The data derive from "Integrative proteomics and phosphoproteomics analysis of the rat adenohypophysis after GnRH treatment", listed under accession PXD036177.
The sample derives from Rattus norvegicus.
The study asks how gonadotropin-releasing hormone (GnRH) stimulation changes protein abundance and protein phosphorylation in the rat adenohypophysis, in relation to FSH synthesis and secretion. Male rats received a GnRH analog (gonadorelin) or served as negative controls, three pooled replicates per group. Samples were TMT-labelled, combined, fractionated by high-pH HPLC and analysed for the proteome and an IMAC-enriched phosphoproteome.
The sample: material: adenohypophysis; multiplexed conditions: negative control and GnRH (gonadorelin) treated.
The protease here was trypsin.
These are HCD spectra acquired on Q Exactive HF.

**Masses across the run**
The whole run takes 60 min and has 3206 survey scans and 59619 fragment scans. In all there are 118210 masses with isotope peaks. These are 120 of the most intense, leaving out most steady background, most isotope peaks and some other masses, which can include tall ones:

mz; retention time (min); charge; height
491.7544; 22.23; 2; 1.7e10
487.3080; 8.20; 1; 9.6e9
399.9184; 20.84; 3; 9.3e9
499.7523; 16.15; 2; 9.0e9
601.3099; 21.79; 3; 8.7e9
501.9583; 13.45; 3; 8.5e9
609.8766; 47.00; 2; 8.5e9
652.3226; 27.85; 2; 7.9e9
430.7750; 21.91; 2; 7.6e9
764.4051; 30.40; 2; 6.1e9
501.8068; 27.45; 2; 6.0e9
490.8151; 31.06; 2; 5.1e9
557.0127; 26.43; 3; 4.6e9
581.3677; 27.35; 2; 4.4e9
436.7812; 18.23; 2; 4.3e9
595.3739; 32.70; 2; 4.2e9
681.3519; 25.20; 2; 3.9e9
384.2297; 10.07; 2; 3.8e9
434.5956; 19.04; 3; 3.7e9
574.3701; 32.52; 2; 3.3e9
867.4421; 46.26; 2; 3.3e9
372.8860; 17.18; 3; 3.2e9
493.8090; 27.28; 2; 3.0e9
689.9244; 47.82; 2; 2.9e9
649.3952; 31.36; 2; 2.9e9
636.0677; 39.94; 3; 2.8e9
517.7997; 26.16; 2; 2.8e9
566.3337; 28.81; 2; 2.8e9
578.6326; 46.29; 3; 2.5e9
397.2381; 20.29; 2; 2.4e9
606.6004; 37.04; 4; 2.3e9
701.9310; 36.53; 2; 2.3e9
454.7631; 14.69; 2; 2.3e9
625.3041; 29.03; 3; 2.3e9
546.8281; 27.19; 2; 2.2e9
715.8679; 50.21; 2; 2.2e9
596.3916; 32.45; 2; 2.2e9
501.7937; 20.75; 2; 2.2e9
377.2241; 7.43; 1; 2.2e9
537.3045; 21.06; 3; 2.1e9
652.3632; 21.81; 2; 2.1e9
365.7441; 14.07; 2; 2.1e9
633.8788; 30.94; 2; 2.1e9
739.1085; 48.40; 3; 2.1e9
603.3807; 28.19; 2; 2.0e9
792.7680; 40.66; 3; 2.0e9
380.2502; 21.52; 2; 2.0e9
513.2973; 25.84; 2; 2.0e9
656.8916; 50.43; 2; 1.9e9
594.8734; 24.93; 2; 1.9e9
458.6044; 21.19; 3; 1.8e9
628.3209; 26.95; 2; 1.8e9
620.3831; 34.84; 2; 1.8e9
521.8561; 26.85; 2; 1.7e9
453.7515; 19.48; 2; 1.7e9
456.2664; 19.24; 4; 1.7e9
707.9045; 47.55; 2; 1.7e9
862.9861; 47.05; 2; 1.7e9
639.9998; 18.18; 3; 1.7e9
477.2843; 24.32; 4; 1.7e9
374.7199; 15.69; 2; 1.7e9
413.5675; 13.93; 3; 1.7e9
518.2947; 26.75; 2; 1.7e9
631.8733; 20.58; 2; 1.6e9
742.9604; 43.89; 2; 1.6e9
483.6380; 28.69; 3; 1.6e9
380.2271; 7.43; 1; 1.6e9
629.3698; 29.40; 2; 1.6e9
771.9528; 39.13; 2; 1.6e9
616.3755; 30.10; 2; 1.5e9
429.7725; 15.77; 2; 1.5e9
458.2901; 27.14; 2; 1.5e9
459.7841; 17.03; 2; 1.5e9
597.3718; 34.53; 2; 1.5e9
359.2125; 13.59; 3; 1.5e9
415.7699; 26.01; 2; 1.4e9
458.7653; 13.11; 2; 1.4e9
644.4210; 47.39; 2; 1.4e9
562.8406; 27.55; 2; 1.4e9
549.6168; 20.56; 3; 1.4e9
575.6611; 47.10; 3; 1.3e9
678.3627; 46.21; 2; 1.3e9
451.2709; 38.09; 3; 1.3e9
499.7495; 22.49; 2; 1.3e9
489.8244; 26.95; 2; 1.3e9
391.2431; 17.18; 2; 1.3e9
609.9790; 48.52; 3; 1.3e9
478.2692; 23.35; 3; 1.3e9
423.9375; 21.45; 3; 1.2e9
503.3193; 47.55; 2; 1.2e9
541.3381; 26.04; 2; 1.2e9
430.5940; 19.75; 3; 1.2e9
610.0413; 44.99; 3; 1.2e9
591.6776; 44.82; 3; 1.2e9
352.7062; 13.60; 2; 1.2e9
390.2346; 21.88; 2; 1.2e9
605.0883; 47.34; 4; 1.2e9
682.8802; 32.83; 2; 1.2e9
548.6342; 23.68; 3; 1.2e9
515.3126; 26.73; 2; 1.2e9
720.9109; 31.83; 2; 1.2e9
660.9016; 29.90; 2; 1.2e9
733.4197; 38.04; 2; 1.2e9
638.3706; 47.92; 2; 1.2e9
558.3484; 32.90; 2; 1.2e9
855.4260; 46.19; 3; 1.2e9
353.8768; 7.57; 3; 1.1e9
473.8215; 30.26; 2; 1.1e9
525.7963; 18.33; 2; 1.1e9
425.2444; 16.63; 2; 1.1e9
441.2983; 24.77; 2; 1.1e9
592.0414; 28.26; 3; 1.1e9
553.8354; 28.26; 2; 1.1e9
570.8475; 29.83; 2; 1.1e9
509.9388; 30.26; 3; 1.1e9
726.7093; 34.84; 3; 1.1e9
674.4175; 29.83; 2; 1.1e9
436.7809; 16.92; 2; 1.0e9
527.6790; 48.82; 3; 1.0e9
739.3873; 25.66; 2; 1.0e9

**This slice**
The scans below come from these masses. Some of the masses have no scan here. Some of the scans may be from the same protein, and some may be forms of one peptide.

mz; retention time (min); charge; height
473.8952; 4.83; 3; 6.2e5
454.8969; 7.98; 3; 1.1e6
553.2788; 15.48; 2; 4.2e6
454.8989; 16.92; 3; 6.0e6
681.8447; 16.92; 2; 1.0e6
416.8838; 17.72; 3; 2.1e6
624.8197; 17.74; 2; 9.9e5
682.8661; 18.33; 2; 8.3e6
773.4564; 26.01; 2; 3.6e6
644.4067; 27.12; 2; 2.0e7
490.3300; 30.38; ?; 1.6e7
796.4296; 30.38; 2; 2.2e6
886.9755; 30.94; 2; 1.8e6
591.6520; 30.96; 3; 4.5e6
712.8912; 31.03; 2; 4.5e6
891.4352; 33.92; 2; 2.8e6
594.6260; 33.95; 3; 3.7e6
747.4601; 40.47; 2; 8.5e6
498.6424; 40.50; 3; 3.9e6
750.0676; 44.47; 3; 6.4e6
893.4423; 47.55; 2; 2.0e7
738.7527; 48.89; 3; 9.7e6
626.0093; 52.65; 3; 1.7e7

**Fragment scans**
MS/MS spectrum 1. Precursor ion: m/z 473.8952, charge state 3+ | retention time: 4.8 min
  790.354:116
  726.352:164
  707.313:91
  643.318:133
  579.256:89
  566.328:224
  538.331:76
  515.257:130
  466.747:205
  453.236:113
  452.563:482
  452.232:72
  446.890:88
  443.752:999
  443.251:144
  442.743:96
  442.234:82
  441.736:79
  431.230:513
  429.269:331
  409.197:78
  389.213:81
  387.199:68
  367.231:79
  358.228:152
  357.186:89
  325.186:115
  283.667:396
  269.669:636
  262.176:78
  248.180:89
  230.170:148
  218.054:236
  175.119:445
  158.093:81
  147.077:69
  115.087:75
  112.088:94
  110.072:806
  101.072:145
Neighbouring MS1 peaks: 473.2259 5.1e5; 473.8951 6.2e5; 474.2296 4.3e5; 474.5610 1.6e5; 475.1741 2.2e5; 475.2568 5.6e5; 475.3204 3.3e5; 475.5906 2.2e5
Matches:
- (tmt)-QAHM(ox)QQM(ox)ER	confident, 99%
Source protein: RCG41048, isoform CRA_a (Akap9, A6K272)
Ion assignments:
  790.354:116 "y6-CH4SO"
  726.352:164 "unassigned"
  707.313:91 "y5"
  643.318:133 "y5-CH4SO"
  579.256:89 "y4"
  566.328:224 "b3"
  538.331:76 "a3"
  515.257:130 "y4-CH4SO"
  466.747:205 "unassigned"
  453.236:113 "unassigned"
  452.563:482 "precursor-CH4SO³⁺"
  452.232:72 "unassigned"
  446.890:88 "unassigned"
  443.752:999 "unassigned"
  443.251:144 "unassigned"
  442.743:96 "unassigned"
  442.234:82 "unassigned"
  441.736:79 "unassigned"
  431.230:513 "unassigned"
  429.269:331 "b2"
  409.197:78 "unassigned"
  389.213:81 "unassigned"
  387.199:68 "y3-CH4SO"
  367.231:79 "unassigned"
  358.228:152 "b1"
  357.186:89 "b4²⁺"
  325.186:115 "unassigned"
  283.667:396 "b3²⁺"
  269.669:636 "unassigned"
  262.176:78 "unassigned"
  248.180:89 "unassigned"
  230.170:148 "cleaved tag"
  218.054:236 "unassigned"
  175.119:445 "y1"
  158.093:81 "y1-NH3"
  147.077:69 "unassigned"
  115.087:75 "unassigned"
  112.088:94 "imm. R-NH3"
  110.072:806 "imm. H"
  101.072:145 "imm. Q"

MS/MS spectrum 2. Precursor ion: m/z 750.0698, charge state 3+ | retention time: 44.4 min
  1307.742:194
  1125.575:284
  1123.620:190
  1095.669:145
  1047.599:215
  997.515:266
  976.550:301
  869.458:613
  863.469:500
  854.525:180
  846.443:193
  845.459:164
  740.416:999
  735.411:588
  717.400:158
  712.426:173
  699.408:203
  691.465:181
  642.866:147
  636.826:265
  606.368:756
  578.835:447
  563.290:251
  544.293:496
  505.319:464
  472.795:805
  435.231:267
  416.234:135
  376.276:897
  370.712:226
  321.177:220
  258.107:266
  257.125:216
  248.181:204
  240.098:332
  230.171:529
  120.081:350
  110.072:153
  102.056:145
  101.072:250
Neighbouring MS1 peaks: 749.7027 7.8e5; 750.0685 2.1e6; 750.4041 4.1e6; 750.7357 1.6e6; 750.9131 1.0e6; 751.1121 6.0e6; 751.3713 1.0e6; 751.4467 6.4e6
Matches:
- (tmt)-ADAGPVEQQFLQETEK(tmt)	confident, 99%
Source protein: RCG41048, isoform CRA_a (Akap9, A6K272)
Ion assignments:
  1307.742:194 "unassigned"
  1125.575:284 "b9"
  1123.620:190 "y7"
  1095.669:145 "unassigned"
  1047.599:215 "unassigned"
  997.515:266 "b8"
  976.550:301 "y6"
  869.458:613 "b7"
  863.469:500 "y5"
  854.525:180 "unassigned"
  846.443:193 "y5-NH3"
  845.459:164 "y5-H2O"
  740.416:999 "b6"
  735.411:588 "y4"
  717.400:158 "y4-H2O"
  712.426:173 "unassigned"
  699.408:203 "unassigned"
  691.465:181 "unassigned"
  642.866:147 "unassigned"
  636.826:265 "unassigned"
  606.368:756 "y3"
  578.835:447 "unassigned"
  563.290:251 "unassigned"
  544.293:496 "b4"
  505.319:464 "y2"
  472.795:805 "unassigned"
  435.231:267 "unassigned"
  416.234:135 "b2"
  376.276:897 "y1"
  370.712:226 "unassigned"
  321.177:220 "unassigned"
  258.107:266 "internal-EQ"
  257.125:216 "internal-QQ"
  248.181:204 "unassigned"
  240.098:332 "internal-EQ-H2O"
  230.171:529 "cleaved tag"
  120.081:350 "imm. F"
  110.072:153 "unassigned"
  102.056:145 "imm. E"
  101.072:250 "imm. Q"

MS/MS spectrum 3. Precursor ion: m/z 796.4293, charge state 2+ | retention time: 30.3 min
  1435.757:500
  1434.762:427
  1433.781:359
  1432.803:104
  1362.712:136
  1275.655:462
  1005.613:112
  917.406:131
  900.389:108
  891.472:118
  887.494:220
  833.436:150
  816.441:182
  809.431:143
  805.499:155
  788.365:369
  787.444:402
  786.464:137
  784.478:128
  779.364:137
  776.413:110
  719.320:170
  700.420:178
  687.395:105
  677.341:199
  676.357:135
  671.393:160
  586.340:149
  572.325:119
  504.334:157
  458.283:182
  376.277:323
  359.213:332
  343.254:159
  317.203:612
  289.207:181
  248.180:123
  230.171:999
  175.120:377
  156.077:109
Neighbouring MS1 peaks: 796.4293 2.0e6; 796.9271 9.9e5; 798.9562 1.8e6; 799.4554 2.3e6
Matches:
- (tmt)-SPYQAGPVMGTVR	fairly confident, 90%
Source protein: RCG41048, isoform CRA_a (Akap9, A6K272)
Ion assignments:
  1435.757:500 "unassigned"
  1434.762:427 "unassigned"
  1433.781:359 "unassigned"
  1432.803:104 "unassigned"
  1362.712:136 "unassigned"
  1275.655:462 "y12"
  1005.613:112 "unassigned"
  917.406:131 "unassigned"
  900.389:108 "unassigned"
  891.472:118 "unassigned"
  887.494:220 "unassigned"
  833.436:150 "b6"
  816.441:182 "y8"
  809.431:143 "unassigned"
  805.499:155 "unassigned"
  788.365:369 "unassigned"
  787.444:402 "unassigned"
  786.464:137 "unassigned"
  784.478:128 "unassigned"
  779.364:137 "unassigned"
  776.413:110 "b5"
  719.320:170 "unassigned"
  700.420:178 "unassigned"
  687.395:105 "unassigned"
  677.341:199 "unassigned"
  676.357:135 "unassigned"
  671.393:160 "unassigned"
  586.340:149 "unassigned"
  572.325:119 "unassigned"
  504.334:157 "unassigned"
  458.283:182 "unassigned"
  376.277:323 "unassigned"
  359.213:332 "unassigned"
  343.254:159 "unassigned"
  317.203:612 "b1"
  289.207:181 "a1"
  248.180:123 "unassigned"
  230.171:999 "cleaved tag"
  175.120:377 "y1"
  156.077:109 "unassigned"

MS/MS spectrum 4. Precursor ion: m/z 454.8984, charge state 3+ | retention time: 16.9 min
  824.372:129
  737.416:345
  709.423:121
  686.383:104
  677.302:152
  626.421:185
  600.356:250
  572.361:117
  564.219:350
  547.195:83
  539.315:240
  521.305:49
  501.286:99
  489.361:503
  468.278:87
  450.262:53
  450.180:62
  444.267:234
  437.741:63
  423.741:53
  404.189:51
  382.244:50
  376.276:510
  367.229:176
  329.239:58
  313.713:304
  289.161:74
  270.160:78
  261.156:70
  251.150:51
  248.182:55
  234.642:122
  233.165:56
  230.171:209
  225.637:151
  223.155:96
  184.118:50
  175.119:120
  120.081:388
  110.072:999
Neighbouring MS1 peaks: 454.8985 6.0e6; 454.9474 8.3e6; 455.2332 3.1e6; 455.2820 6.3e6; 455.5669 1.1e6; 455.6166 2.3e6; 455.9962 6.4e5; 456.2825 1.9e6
Matches:
- (tmt)-HTAFIC(cam)DRN	confident, 99%
Source protein: Phosphopantothenate--cysteine ligase (Ppcs, D4A6X7)
Ion assignments:
  824.372:129 "y6"
  737.416:345 "unassigned"
  709.423:121 "unassigned"
  686.383:104 "b4"
  677.302:152 "y5"
  626.421:185 "unassigned"
  600.356:250 "unassigned"
  572.361:117 "unassigned"
  564.219:350 "y4"
  547.195:83 "y4-NH3"
  539.315:240 "b3"
  521.305:49 "b3-H2O"
  501.286:99 "unassigned"
  489.361:503 "unassigned"
  468.278:87 "b2"
  450.262:53 "b2-H2O"
  450.180:62 "unassigned"
  444.267:234 "unassigned"
  437.741:63 "unassigned"
  423.741:53 "unassigned"
  404.189:51 "y3"
  382.244:50 "unassigned"
  376.276:510 "unassigned"
  367.229:176 "b1"
  329.239:58 "unassigned"
  313.713:304 "unassigned"
  289.161:74 "y2"
  270.160:78 "b3²⁺"
  261.156:70 "b3-H2O²⁺"
  251.150:51 "unassigned"
  248.182:55 "unassigned"
  234.642:122 "b2²⁺"
  233.165:56 "unassigned"
  230.171:209 "cleaved tag"
  225.637:151 "b2-H2O²⁺"
  223.155:96 "unassigned"
  184.118:50 "b1²⁺"
  175.119:120 "unassigned"
  120.081:388 "imm. F"
  110.072:999 "imm. H"

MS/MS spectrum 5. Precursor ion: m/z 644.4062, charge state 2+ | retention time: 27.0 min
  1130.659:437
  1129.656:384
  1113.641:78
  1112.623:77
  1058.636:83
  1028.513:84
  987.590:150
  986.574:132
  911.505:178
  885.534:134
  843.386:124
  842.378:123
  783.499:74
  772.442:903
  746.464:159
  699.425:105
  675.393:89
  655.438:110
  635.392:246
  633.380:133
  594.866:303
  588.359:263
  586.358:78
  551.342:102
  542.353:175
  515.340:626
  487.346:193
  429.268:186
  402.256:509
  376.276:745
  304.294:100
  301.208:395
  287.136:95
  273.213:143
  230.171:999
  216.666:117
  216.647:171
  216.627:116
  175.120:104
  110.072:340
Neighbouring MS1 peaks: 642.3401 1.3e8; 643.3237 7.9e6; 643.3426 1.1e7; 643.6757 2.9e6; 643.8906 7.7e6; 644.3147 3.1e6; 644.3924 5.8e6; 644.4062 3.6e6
Matches:
- (tmt)-AQLIQEK(tmt)	tentative, 45%
- (tmt)-AQLLQEK(tmt)	doubtful, 30%
- (tmt)-AQIIQEK(tmt)	doubtful, 20%
Mass alone cannot separate the I and L versions.
Source protein: RCG41048, isoform CRA_a (Akap9, A6K272) (or a close relative)
Ion assignments, taking the likeliest candidate:
  1130.659:437 "unassigned"
  1129.656:384 "unassigned"
  1113.641:78 "unassigned"
  1112.623:77 "unassigned"
  1058.636:83 "unassigned"
  1028.513:84 "unassigned"
  987.590:150 "unassigned"
  986.574:132 "unassigned"
  911.505:178 "unassigned"
  885.534:134 "unassigned"
  843.386:124 "unassigned"
  842.378:123 "unassigned"
  783.499:74 "b5"
  772.442:903 "unassigned"
  746.464:159 "y4"
  699.425:105 "unassigned"
  675.393:89 "unassigned"
  655.438:110 "b4"
  635.392:246 "unassigned"
  633.380:133 "y3"
  594.866:303 "unassigned"
  588.359:263 "unassigned"
  586.358:78 "unassigned"
  551.342:102 "unassigned"
  542.353:175 "b3"
  515.340:626 "unassigned"
  487.346:193 "unassigned"
  429.268:186 "b2"
  402.256:509 "unassigned"
  376.276:745 "y1"
  304.294:100 "unassigned"
  301.208:395 "b1"
  287.136:95 "unassigned"
  273.213:143 "a1"
  230.171:999 "cleaved tag"
  216.666:117 "unassigned"
  216.647:171 "unassigned"
  216.627:116 "unassigned"
  175.120:104 "unassigned"
  110.072:340 "unassigned"
Apparently also in the isolation window: (tmt)-ATLPSPDK(tmt) (2+), giving b2 402.256, b3 515.340, y3 588.359, y4 675.393, b5 699.425, y5 772.442, y6 885.534, b7 911.505, y7 986.574

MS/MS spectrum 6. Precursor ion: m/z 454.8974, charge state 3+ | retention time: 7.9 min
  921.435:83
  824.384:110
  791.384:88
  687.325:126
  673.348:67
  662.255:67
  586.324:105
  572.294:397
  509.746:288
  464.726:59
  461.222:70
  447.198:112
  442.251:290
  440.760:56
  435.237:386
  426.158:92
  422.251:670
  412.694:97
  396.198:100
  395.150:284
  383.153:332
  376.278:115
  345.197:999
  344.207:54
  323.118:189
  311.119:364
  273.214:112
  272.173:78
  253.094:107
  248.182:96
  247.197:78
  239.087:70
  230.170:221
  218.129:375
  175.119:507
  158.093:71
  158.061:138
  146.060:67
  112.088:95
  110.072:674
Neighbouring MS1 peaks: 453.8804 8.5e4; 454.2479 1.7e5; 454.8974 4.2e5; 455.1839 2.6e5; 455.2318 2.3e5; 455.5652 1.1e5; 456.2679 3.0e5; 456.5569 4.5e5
Matches:
- (tmt)-DPPHDHPYR	confident, 99%
Source protein: Glycerophosphodiester phosphodiesterase domain containing 5 (Gdpd5, A0A8I6GK08)
Ion assignments:
  921.435:83 "y7"
  824.384:110 "y6"
  791.384:88 "b5"
  687.325:126 "y5"
  673.348:67 "unassigned"
  662.255:67 "unassigned"
  586.324:105 "unassigned"
  572.294:397 "y4"
  509.746:288 "y8²⁺"
  464.726:59 "b6²⁺"
  461.222:70 "y7²⁺"
  447.198:112 "internal-PPHD"
  442.251:290 "b2"
  440.760:56 "unassigned"
  435.237:386 "y3"
  426.158:92 "unassigned"
  422.251:670 "unassigned"
  412.694:97 "y6²⁺"
  396.198:100 "b5²⁺"
  395.150:284 "unassigned"
  383.153:332 "unassigned"
  376.278:115 "unassigned"
  345.197:999 "b1"
  344.207:54 "unassigned"
  323.118:189 "unassigned"
  311.119:364 "unassigned"
  273.214:112 "unassigned"
  272.173:78 "unassigned"
  253.094:107 "internal-HD"
  248.182:96 "unassigned"
  247.197:78 "unassigned"
  239.087:70 "unassigned"
  230.170:221 "cleaved tag"
  218.129:375 "unassigned"
  175.119:507 "y1"
  158.093:71 "y1-NH3"
  158.061:138 "unassigned"
  146.060:67 "unassigned"
  112.088:95 "imm. R-NH3"
  110.072:674 "imm. H"

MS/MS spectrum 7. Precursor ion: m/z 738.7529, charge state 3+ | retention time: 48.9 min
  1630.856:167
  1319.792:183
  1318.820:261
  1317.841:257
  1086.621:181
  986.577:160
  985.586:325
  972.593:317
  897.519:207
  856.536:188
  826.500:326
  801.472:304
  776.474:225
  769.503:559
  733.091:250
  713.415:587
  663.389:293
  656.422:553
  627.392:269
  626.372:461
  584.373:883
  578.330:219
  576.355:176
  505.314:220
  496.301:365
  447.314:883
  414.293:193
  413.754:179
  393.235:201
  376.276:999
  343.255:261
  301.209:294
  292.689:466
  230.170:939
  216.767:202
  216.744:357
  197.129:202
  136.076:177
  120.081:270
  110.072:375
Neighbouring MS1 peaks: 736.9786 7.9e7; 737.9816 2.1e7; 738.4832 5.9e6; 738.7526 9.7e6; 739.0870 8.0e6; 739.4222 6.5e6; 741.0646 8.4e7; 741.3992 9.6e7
Matches:
- (tmt)-LLEAISETSSQLEHAK(tmt)	confident, 99%
Source protein: RCG41048, isoform CRA_a (Akap9, A6K272)
Ion assignments:
  1630.856:167 "unassigned"
  1319.792:183 "unassigned"
  1318.820:261 "unassigned"
  1317.841:257 "unassigned"
  1086.621:181 "b8"
  986.577:160 "unassigned"
  985.586:325 "b7"
  972.593:317 "unassigned"
  897.519:207 "unassigned"
  856.536:188 "b6"
  826.500:326 "y5"
  801.472:304 "unassigned"
  776.474:225 "unassigned"
  769.503:559 "b5"
  733.091:250 "unassigned"
  713.415:587 "y4"
  663.389:293 "unassigned"
  656.422:553 "b4"
  627.392:269 "unassigned"
  626.372:461 "unassigned"
  584.373:883 "y3"
  578.330:219 "unassigned"
  576.355:176 "unassigned"
  505.314:220 "unassigned"
  496.301:365 "unassigned"
  447.314:883 "y2"
  414.293:193 "unassigned"
  413.754:179 "y5²⁺"
  393.235:201 "unassigned"
  376.276:999 "y1"
  343.255:261 "b1"
  301.209:294 "unassigned"
  292.689:466 "y3²⁺"
  230.170:939 "cleaved tag"
  216.767:202 "unassigned"
  216.744:357 "unassigned"
  197.129:202 "unassigned"
  136.076:177 "unassigned"
  120.081:270 "unassigned"
  110.072:375 "imm. H"
Apparently also in the isolation window: (tmt)-IHFPLATYAPVISAEK(tmt) (3+), giving y3 576.355, y4 663.389, y5 776.474, y7 972.593

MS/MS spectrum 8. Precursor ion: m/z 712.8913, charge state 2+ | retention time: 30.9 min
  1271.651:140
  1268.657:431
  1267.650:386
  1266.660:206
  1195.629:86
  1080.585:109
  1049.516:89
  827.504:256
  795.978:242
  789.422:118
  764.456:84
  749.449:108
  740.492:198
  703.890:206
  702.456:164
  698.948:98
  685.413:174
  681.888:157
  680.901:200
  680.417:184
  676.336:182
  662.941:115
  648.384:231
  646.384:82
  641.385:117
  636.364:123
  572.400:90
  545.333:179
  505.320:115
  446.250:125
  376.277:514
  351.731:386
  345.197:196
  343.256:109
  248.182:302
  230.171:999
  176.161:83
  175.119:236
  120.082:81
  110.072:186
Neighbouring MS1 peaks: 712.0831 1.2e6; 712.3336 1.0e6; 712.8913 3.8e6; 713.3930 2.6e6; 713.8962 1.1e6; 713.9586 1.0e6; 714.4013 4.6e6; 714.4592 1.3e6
Matches:
- (tmt)-DTTELMEK(tmt)	confident, 99%
Source protein: RCG41048, isoform CRA_a (Akap9, A6K272)
Ion assignments:
  1271.651:140 "unassigned"
  1268.657:431 "unassigned"
  1267.650:386 "unassigned"
  1266.660:206 "unassigned"
  1195.629:86 "unassigned"
  1080.585:109 "y7"
  1049.516:89 "b7"
  827.504:256 "unassigned"
  795.978:242 "unassigned"
  789.422:118 "b5"
  764.456:84 "unassigned"
  749.449:108 "y4"
  740.492:198 "unassigned"
  703.890:206 "precursor-H2O²⁺"
  702.456:164 "unassigned"
  698.948:98 "unassigned"
  685.413:174 "unassigned"
  681.888:157 "unassigned"
  680.901:200 "unassigned"
  680.417:184 "unassigned"
  676.336:182 "b4"
  662.941:115 "unassigned"
  648.384:231 "unassigned"
  646.384:82 "unassigned"
  641.385:117 "unassigned"
  636.364:123 "y3"
  572.400:90 "unassigned"
  545.333:179 "unassigned"
  505.320:115 "y2"
  446.250:125 "b2"
  376.277:514 "y1"
  351.731:386 "unassigned"
  345.197:196 "b1"
  343.256:109 "unassigned"
  248.182:302 "unassigned"
  230.171:999 "cleaved tag"
  176.161:83 "unassigned"
  175.119:236 "unassigned"
  120.082:81 "unassigned"
  110.072:186 "unassigned"

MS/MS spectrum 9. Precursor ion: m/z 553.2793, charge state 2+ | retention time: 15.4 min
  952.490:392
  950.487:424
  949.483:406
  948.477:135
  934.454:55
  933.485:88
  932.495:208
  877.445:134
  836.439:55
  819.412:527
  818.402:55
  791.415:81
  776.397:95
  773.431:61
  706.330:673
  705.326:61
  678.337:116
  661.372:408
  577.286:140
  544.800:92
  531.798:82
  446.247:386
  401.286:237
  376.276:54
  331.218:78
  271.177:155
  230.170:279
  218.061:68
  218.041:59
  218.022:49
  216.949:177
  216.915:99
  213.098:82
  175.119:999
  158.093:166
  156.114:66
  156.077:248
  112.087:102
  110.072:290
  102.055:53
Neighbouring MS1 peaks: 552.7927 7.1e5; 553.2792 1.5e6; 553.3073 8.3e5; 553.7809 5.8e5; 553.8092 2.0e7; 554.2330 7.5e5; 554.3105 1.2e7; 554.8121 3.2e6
Matches:
- (tmt)-TFTEQGGH	fairly confident, 95%
Source protein: Glycerophosphodiester phosphodiesterase domain containing 5 (Gdpd5, A0A8I6GK08)
Ion assignments:
  952.490:392 "unassigned"
  950.487:424 "b7"
  949.483:406 "unassigned"
  948.477:135 "unassigned"
  934.454:55 "unassigned"
  933.485:88 "unassigned"
  932.495:208 "unassigned"
  877.445:134 "unassigned"
  836.439:55 "b5"
  819.412:527 "b5-NH3"
  818.402:55 "unassigned"
  791.415:81 "unassigned"
  776.397:95 "unassigned"
  773.431:61 "unassigned"
  706.330:673 "unassigned"
  705.326:61 "unassigned"
  678.337:116 "unassigned"
  661.372:408 "unassigned"
  577.286:140 "unassigned"
  544.800:92 "unassigned"
  531.798:82 "unassigned"
  446.247:386 "unassigned"
  401.286:237 "unassigned"
  376.276:54 "unassigned"
  331.218:78 "b1"
  271.177:155 "unassigned"
  230.170:279 "cleaved tag"
  218.061:68 "unassigned"
  218.041:59 "unassigned"
  218.022:49 "unassigned"
  216.949:177 "unassigned"
  216.915:99 "unassigned"
  213.098:82 "y2"
  175.119:999 "unassigned"
  158.093:166 "unassigned"
  156.114:66 "unassigned"
  156.077:248 "y1"
  112.087:102 "unassigned"
  110.072:290 "imm. H"
  102.055:53 "imm. E"
Apparently also in the isolation window: (tmt)-TDMELLR (2+), giving y1 175.119, y3 401.286, b2 446.247, b3 577.286, y5 661.372, b4 706.330, y6 776.397, b6 932.495

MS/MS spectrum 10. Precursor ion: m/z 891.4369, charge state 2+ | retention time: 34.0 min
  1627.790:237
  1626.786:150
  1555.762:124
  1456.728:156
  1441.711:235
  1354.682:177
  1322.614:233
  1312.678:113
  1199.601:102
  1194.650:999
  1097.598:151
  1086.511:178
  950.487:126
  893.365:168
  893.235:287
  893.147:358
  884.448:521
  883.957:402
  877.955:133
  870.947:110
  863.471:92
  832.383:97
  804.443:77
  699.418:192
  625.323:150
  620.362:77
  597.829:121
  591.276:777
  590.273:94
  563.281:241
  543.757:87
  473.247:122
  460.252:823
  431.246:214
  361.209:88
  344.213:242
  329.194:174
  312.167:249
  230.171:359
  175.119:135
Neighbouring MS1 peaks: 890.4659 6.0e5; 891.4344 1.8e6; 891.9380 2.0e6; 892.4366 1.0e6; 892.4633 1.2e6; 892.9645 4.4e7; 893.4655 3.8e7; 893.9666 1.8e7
Matches:
- (tmt)-MYTPLDQEDPSTR	fairly confident, 90%
Source protein: RCG41048, isoform CRA_a (Akap9, A6K272)
Ion assignments:
  1627.790:237 "unassigned"
  1626.786:150 "unassigned"
  1555.762:124 "unassigned"
  1456.728:156 "unassigned"
  1441.711:235 "unassigned"
  1354.682:177 "unassigned"
  1322.614:233 "b9"
  1312.678:113 "unassigned"
  1199.601:102 "unassigned"
  1194.650:999 "unassigned"
  1097.598:151 "unassigned"
  1086.511:178 "unassigned"
  950.487:126 "b6"
  893.365:168 "unassigned"
  893.235:287 "unassigned"
  893.147:358 "unassigned"
  884.448:521 "unassigned"
  883.957:402 "unassigned"
  877.955:133 "unassigned"
  870.947:110 "unassigned"
  863.471:92 "unassigned"
  832.383:97 "y7"
  804.443:77 "unassigned"
  699.418:192 "unassigned"
  625.323:150 "b3"
  620.362:77 "unassigned"
  597.829:121 "unassigned"
  591.276:777 "unassigned"
  590.273:94 "unassigned"
  563.281:241 "unassigned"
  543.757:87 "unassigned"
  473.247:122 "unassigned"
  460.252:823 "y4"
  431.246:214 "unassigned"
  361.209:88 "b1"
  344.213:242 "unassigned"
  329.194:174 "unassigned"
  312.167:249 "unassigned"
  230.171:359 "cleaved tag"
  175.119:135 "y1"

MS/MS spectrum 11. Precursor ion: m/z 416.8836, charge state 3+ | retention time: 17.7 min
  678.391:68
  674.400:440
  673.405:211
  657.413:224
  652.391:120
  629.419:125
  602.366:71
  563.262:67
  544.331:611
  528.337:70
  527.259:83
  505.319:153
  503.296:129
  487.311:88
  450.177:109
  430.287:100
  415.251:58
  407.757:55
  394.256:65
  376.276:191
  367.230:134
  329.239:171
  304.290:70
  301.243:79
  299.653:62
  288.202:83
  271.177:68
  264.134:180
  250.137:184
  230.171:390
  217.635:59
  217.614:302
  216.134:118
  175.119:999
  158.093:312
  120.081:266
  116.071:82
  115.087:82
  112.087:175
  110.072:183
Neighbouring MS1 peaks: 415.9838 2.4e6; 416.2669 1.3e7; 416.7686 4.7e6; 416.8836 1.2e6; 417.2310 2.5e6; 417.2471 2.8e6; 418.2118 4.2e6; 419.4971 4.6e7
Against scan 4, this peptide measures about 114.04 Da lighter. Recurring here: scan 4's b1. Moved by the same mass: that scan's y2 to 175.119 (y1 here), y4 to 450.177 (y3 here), y5 to 563.262 (y4 here).
Matches:
- (tmt)-HTAFIC(cam)DR	fairly confident, 95%
Source protein: Phosphopantothenate--cysteine ligase (Ppcs, D4A6X7)
Ion assignments:
  678.391:68 "unassigned"
  674.400:440 "unassigned"
  673.405:211 "unassigned"
  657.413:224 "unassigned"
  652.391:120 "unassigned"
  629.419:125 "unassigned"
  602.366:71 "unassigned"
  563.262:67 "y4"
  544.331:611 "unassigned"
  528.337:70 "unassigned"
  527.259:83 "unassigned"
  505.319:153 "unassigned"
  503.296:129 "unassigned"
  487.311:88 "unassigned"
  450.177:109 "y3"
  430.287:100 "unassigned"
  415.251:58 "unassigned"
  407.757:55 "unassigned"
  394.256:65 "unassigned"
  376.276:191 "unassigned"
  367.230:134 "b1"
  329.239:171 "unassigned"
  304.290:70 "unassigned"
  301.243:79 "unassigned"
  299.653:62 "unassigned"
  288.202:83 "unassigned"
  271.177:68 "unassigned"
  264.134:180 "unassigned"
  250.137:184 "unassigned"
  230.171:390 "cleaved tag"
  217.635:59 "unassigned"
  217.614:302 "unassigned"
  216.134:118 "unassigned"
  175.119:999 "y1"
  158.093:312 "y1-NH3"
  120.081:266 "imm. F"
  116.071:82 "unassigned"
  115.087:82 "unassigned"
  112.087:175 "imm. R-NH3"
  110.072:183 "imm. H"

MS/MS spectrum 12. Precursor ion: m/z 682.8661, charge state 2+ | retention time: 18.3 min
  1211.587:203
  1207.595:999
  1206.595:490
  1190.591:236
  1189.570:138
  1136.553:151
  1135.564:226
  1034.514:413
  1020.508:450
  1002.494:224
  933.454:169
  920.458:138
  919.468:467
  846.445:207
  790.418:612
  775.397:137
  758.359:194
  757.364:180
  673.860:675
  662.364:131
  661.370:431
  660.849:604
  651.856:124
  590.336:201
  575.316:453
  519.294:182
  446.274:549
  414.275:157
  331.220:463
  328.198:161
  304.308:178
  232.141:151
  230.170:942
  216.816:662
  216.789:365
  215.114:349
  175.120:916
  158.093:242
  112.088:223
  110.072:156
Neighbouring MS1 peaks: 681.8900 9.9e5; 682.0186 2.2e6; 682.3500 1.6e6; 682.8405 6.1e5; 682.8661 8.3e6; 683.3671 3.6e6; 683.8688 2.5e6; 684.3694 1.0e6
Matches:
- (tmt)-TTSAAEETIGR	confident, 99%
Source protein: RCG41048, isoform CRA_a (Akap9, A6K272)
Ion assignments:
  1211.587:203 "unassigned"
  1207.595:999 "unassigned"
  1206.595:490 "unassigned"
  1190.591:236 "unassigned"
  1189.570:138 "unassigned"
  1136.553:151 "unassigned"
  1135.564:226 "unassigned"
  1034.514:413 "y10"
  1020.508:450 "b8"
  1002.494:224 "b8-H2O"
  933.454:169 "unassigned"
  920.458:138 "unassigned"
  919.468:467 "b7"
  846.445:207 "unassigned"
  790.418:612 "b6"
  775.397:137 "y7"
  758.359:194 "unassigned"
  757.364:180 "unassigned"
  673.860:675 "precursor-H2O²⁺"
  662.364:131 "unassigned"
  661.370:431 "b5"
  660.849:604 "unassigned"
  651.856:124 "unassigned"
  590.336:201 "b4"
  575.316:453 "y5"
  519.294:182 "b3"
  446.274:549 "y4"
  414.275:157 "unassigned"
  331.220:463 "b1"
  328.198:161 "y3-NH3"
  304.308:178 "unassigned"
  232.141:151 "y2"
  230.170:942 "cleaved tag"
  216.816:662 "unassigned"
  216.789:365 "unassigned"
  215.114:349 "y2-NH3"
  175.120:916 "y1"
  158.093:242 "y1-NH3"
  112.088:223 "imm. R-NH3"
  110.072:156 "unassigned"

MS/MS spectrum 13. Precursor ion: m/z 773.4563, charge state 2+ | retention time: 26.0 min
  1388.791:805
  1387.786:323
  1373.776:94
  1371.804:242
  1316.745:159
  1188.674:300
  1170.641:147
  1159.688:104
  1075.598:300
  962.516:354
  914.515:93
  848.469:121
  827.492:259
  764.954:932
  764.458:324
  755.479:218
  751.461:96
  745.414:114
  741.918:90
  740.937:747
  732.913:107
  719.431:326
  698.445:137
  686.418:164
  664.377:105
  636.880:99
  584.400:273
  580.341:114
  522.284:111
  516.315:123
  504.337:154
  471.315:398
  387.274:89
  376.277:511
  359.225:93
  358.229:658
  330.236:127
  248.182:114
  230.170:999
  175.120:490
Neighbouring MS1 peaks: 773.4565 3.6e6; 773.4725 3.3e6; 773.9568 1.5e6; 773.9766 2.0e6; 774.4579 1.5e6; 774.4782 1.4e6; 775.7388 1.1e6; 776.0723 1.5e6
Matches:
- (tmt)-QLLNESQQK(tmt)	confident, 99%
Source protein: RCG41048, isoform CRA_a (Akap9, A6K272)
Ion assignments:
  1388.791:805 "unassigned"
  1387.786:323 "unassigned"
  1373.776:94 "unassigned"
  1371.804:242 "unassigned"
  1316.745:159 "unassigned"
  1188.674:300 "y8"
  1170.641:147 "b8"
  1159.688:104 "unassigned"
  1075.598:300 "y7"
  962.516:354 "y6"
  914.515:93 "b6"
  848.469:121 "y5"
  827.492:259 "b5"
  764.954:932 "precursor-NH3²⁺"
  764.458:324 "precursor-H2O²⁺"
  755.479:218 "unassigned"
  751.461:96 "unassigned"
  745.414:114 "unassigned"
  741.918:90 "unassigned"
  740.937:747 "unassigned"
  732.913:107 "unassigned"
  719.431:326 "y4"
  698.445:137 "b4"
  686.418:164 "unassigned"
  664.377:105 "unassigned"
  636.880:99 "unassigned"
  584.400:273 "b3"
  580.341:114 "unassigned"
  522.284:111 "unassigned"
  516.315:123 "unassigned"
  504.337:154 "y2"
  471.315:398 "b2"
  387.274:89 "unassigned"
  376.277:511 "y1"
  359.225:93 "unassigned"
  358.229:658 "b1"
  330.236:127 "a1"
  248.182:114 "unassigned"
  230.170:999 "cleaved tag"
  175.120:490 "unassigned"

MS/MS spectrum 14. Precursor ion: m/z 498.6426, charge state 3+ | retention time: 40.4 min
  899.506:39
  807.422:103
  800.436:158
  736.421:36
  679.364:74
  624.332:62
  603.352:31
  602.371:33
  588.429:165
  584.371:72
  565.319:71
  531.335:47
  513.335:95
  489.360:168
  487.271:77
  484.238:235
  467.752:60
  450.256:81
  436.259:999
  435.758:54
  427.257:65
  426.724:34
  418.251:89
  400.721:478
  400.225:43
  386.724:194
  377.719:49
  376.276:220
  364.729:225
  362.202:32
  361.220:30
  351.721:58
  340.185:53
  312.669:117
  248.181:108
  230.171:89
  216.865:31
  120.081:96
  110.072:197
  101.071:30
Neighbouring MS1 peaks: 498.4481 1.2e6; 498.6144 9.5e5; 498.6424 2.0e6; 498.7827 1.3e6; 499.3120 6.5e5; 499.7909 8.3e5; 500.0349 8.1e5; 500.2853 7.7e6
Matches:
- (tmt)-STFNQVVLK(tmt)	confident, 99%
Source protein: Large ribosomal subunit protein eL18 (Rpl18, P12001)
Ion assignments:
  899.506:39 "unassigned"
  807.422:103 "b5"
  800.436:158 "unassigned"
  736.421:36 "unassigned"
  679.364:74 "b4"
  624.332:62 "unassigned"
  603.352:31 "unassigned"
  602.371:33 "unassigned"
  588.429:165 "y3"
  584.371:72 "unassigned"
  565.319:71 "b3"
  531.335:47 "unassigned"
  513.335:95 "unassigned"
  489.360:168 "y2"
  487.271:77 "unassigned"
  484.238:235 "unassigned"
  467.752:60 "unassigned"
  450.256:81 "unassigned"
  436.259:999 "unassigned"
  435.758:54 "unassigned"
  427.257:65 "unassigned"
  426.724:34 "unassigned"
  418.251:89 "b2"
  400.721:478 "unassigned"
  400.225:43 "unassigned"
  386.724:194 "unassigned"
  377.719:49 "unassigned"
  376.276:220 "y1"
  364.729:225 "unassigned"
  362.202:32 "unassigned"
  361.220:30 "unassigned"
  351.721:58 "unassigned"
  340.185:53 "unassigned"
  312.669:117 "unassigned"
  248.181:108 "unassigned"
  230.171:89 "cleaved tag"
  216.865:31 "unassigned"
  120.081:96 "imm. F"
  110.072:197 "unassigned"
  101.071:30 "imm. Q"

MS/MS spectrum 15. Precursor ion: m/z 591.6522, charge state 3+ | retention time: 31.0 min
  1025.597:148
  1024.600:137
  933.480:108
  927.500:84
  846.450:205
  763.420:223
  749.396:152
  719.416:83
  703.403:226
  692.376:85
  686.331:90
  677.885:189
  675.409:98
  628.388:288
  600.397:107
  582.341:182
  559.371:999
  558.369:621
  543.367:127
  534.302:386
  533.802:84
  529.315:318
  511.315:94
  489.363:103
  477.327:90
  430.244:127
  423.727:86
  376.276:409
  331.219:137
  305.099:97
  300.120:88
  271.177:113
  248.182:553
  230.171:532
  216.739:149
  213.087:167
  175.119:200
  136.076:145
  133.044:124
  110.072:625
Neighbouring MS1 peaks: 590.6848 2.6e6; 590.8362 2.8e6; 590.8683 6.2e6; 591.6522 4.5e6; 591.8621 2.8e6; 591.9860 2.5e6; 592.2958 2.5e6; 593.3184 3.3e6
Matches:
- (tmt)-TPTVPDSPGYVGPTR	confident, 99%
Source protein: MTSS I-BAR domain containing 2 (Mtss2, D4A3S6)
Ion assignments:
  1025.597:148 "unassigned"
  1024.600:137 "unassigned"
  933.480:108 "y9"
  927.500:84 "b7"
  846.450:205 "y8"
  763.420:223 "unassigned"
  749.396:152 "y7"
  719.416:83 "unassigned"
  703.403:226 "unassigned"
  692.376:85 "y6"
  686.331:90 "unassigned"
  677.885:189 "unassigned"
  675.409:98 "unassigned"
  628.388:288 "b4"
  600.397:107 "a4"
  582.341:182 "unassigned"
  559.371:999 "unassigned"
  558.369:621 "unassigned"
  543.367:127 "unassigned"
  534.302:386 "unassigned"
  533.802:84 "unassigned"
  529.315:318 "b3"
  511.315:94 "unassigned"
  489.363:103 "unassigned"
  477.327:90 "unassigned"
  430.244:127 "y4"
  423.727:86 "y8²⁺"
  376.276:409 "unassigned"
  331.219:137 "b1"
  305.099:97 "unassigned"
  300.120:88 "internal-PDS"
  271.177:113 "unassigned"
  248.182:553 "unassigned"
  230.171:532 "cleaved tag"
  216.739:149 "unassigned"
  213.087:167 "unassigned"
  175.119:200 "y1"
  136.076:145 "imm. Y"
  133.044:124 "unassigned"
  110.072:625 "unassigned"

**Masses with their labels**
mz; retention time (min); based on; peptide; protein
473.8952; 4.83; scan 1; (tmt)-QAHM(ox)QQM(ox)ER; Akap9
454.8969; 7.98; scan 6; (tmt)-DPPHDHPYR; Gdpd5
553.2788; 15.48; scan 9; (tmt)-TFTEQGGH; Gdpd5
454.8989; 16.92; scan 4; (tmt)-HTAFIC(cam)DRN; Ppcs
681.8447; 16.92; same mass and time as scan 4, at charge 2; (tmt)-HTAFIC(cam)DRN; Ppcs
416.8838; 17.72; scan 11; (tmt)-HTAFIC(cam)DR; Ppcs
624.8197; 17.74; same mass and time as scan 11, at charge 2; (tmt)-HTAFIC(cam)DR; Ppcs
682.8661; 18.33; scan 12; (tmt)-TTSAAEETIGR; Akap9
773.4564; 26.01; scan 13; (tmt)-QLLNESQQK(tmt); Akap9
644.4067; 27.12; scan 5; (tmt)-AQLIQEK(tmt) (I or L uncertain); Akap9 (or a close relative)
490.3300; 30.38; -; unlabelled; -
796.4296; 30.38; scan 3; (tmt)-SPYQAGPVMGTVR; Akap9
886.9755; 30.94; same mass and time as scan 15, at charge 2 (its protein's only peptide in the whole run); (tmt)-TPTVPDSPGYVGPTR; Mtss2 (rests on one peptide)
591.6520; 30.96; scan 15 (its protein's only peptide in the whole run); (tmt)-TPTVPDSPGYVGPTR; Mtss2 (rests on one peptide)
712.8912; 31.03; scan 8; (tmt)-DTTELMEK(tmt); Akap9
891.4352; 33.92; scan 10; (tmt)-MYTPLDQEDPSTR; Akap9
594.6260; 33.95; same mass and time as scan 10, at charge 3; (tmt)-MYTPLDQEDPSTR; Akap9
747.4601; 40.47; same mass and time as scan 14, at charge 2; (tmt)-STFNQVVLK(tmt); Rpl18
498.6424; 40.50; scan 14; (tmt)-STFNQVVLK(tmt); Rpl18
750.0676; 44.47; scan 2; (tmt)-ADAGPVEQQFLQETEK(tmt); Akap9
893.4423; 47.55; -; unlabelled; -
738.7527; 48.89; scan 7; (tmt)-LLEAISETSSQLEHAK(tmt); Akap9
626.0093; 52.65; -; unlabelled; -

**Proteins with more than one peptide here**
- Scans 1, 2, 3, 5, 7, 8, 10, 12 and 13: 9 peptides of RCG41048, isoform CRA_a (Akap9, A6K272). These scans cover residues 773-785, 912-919, 992-1004, 1563-1571, 1694-1704, 1809-1824, 1937-1952, 2236-2242 and 3198-3206 of its 3834 residues. 1 of the peptides could also come from a close relative.
- Scans 4 and 11: 2 peptides of Phosphopantothenate--cysteine ligase (Ppcs, D4A6X7). These scans cover residues 303-311 of its 311 residues.
- Scans 6 and 9: 2 peptides of Glycerophosphodiester phosphodiesterase domain containing 5 (Gdpd5, A0A8I6GK08). These scans cover residues 361-369 and 603-610 of its 610 residues.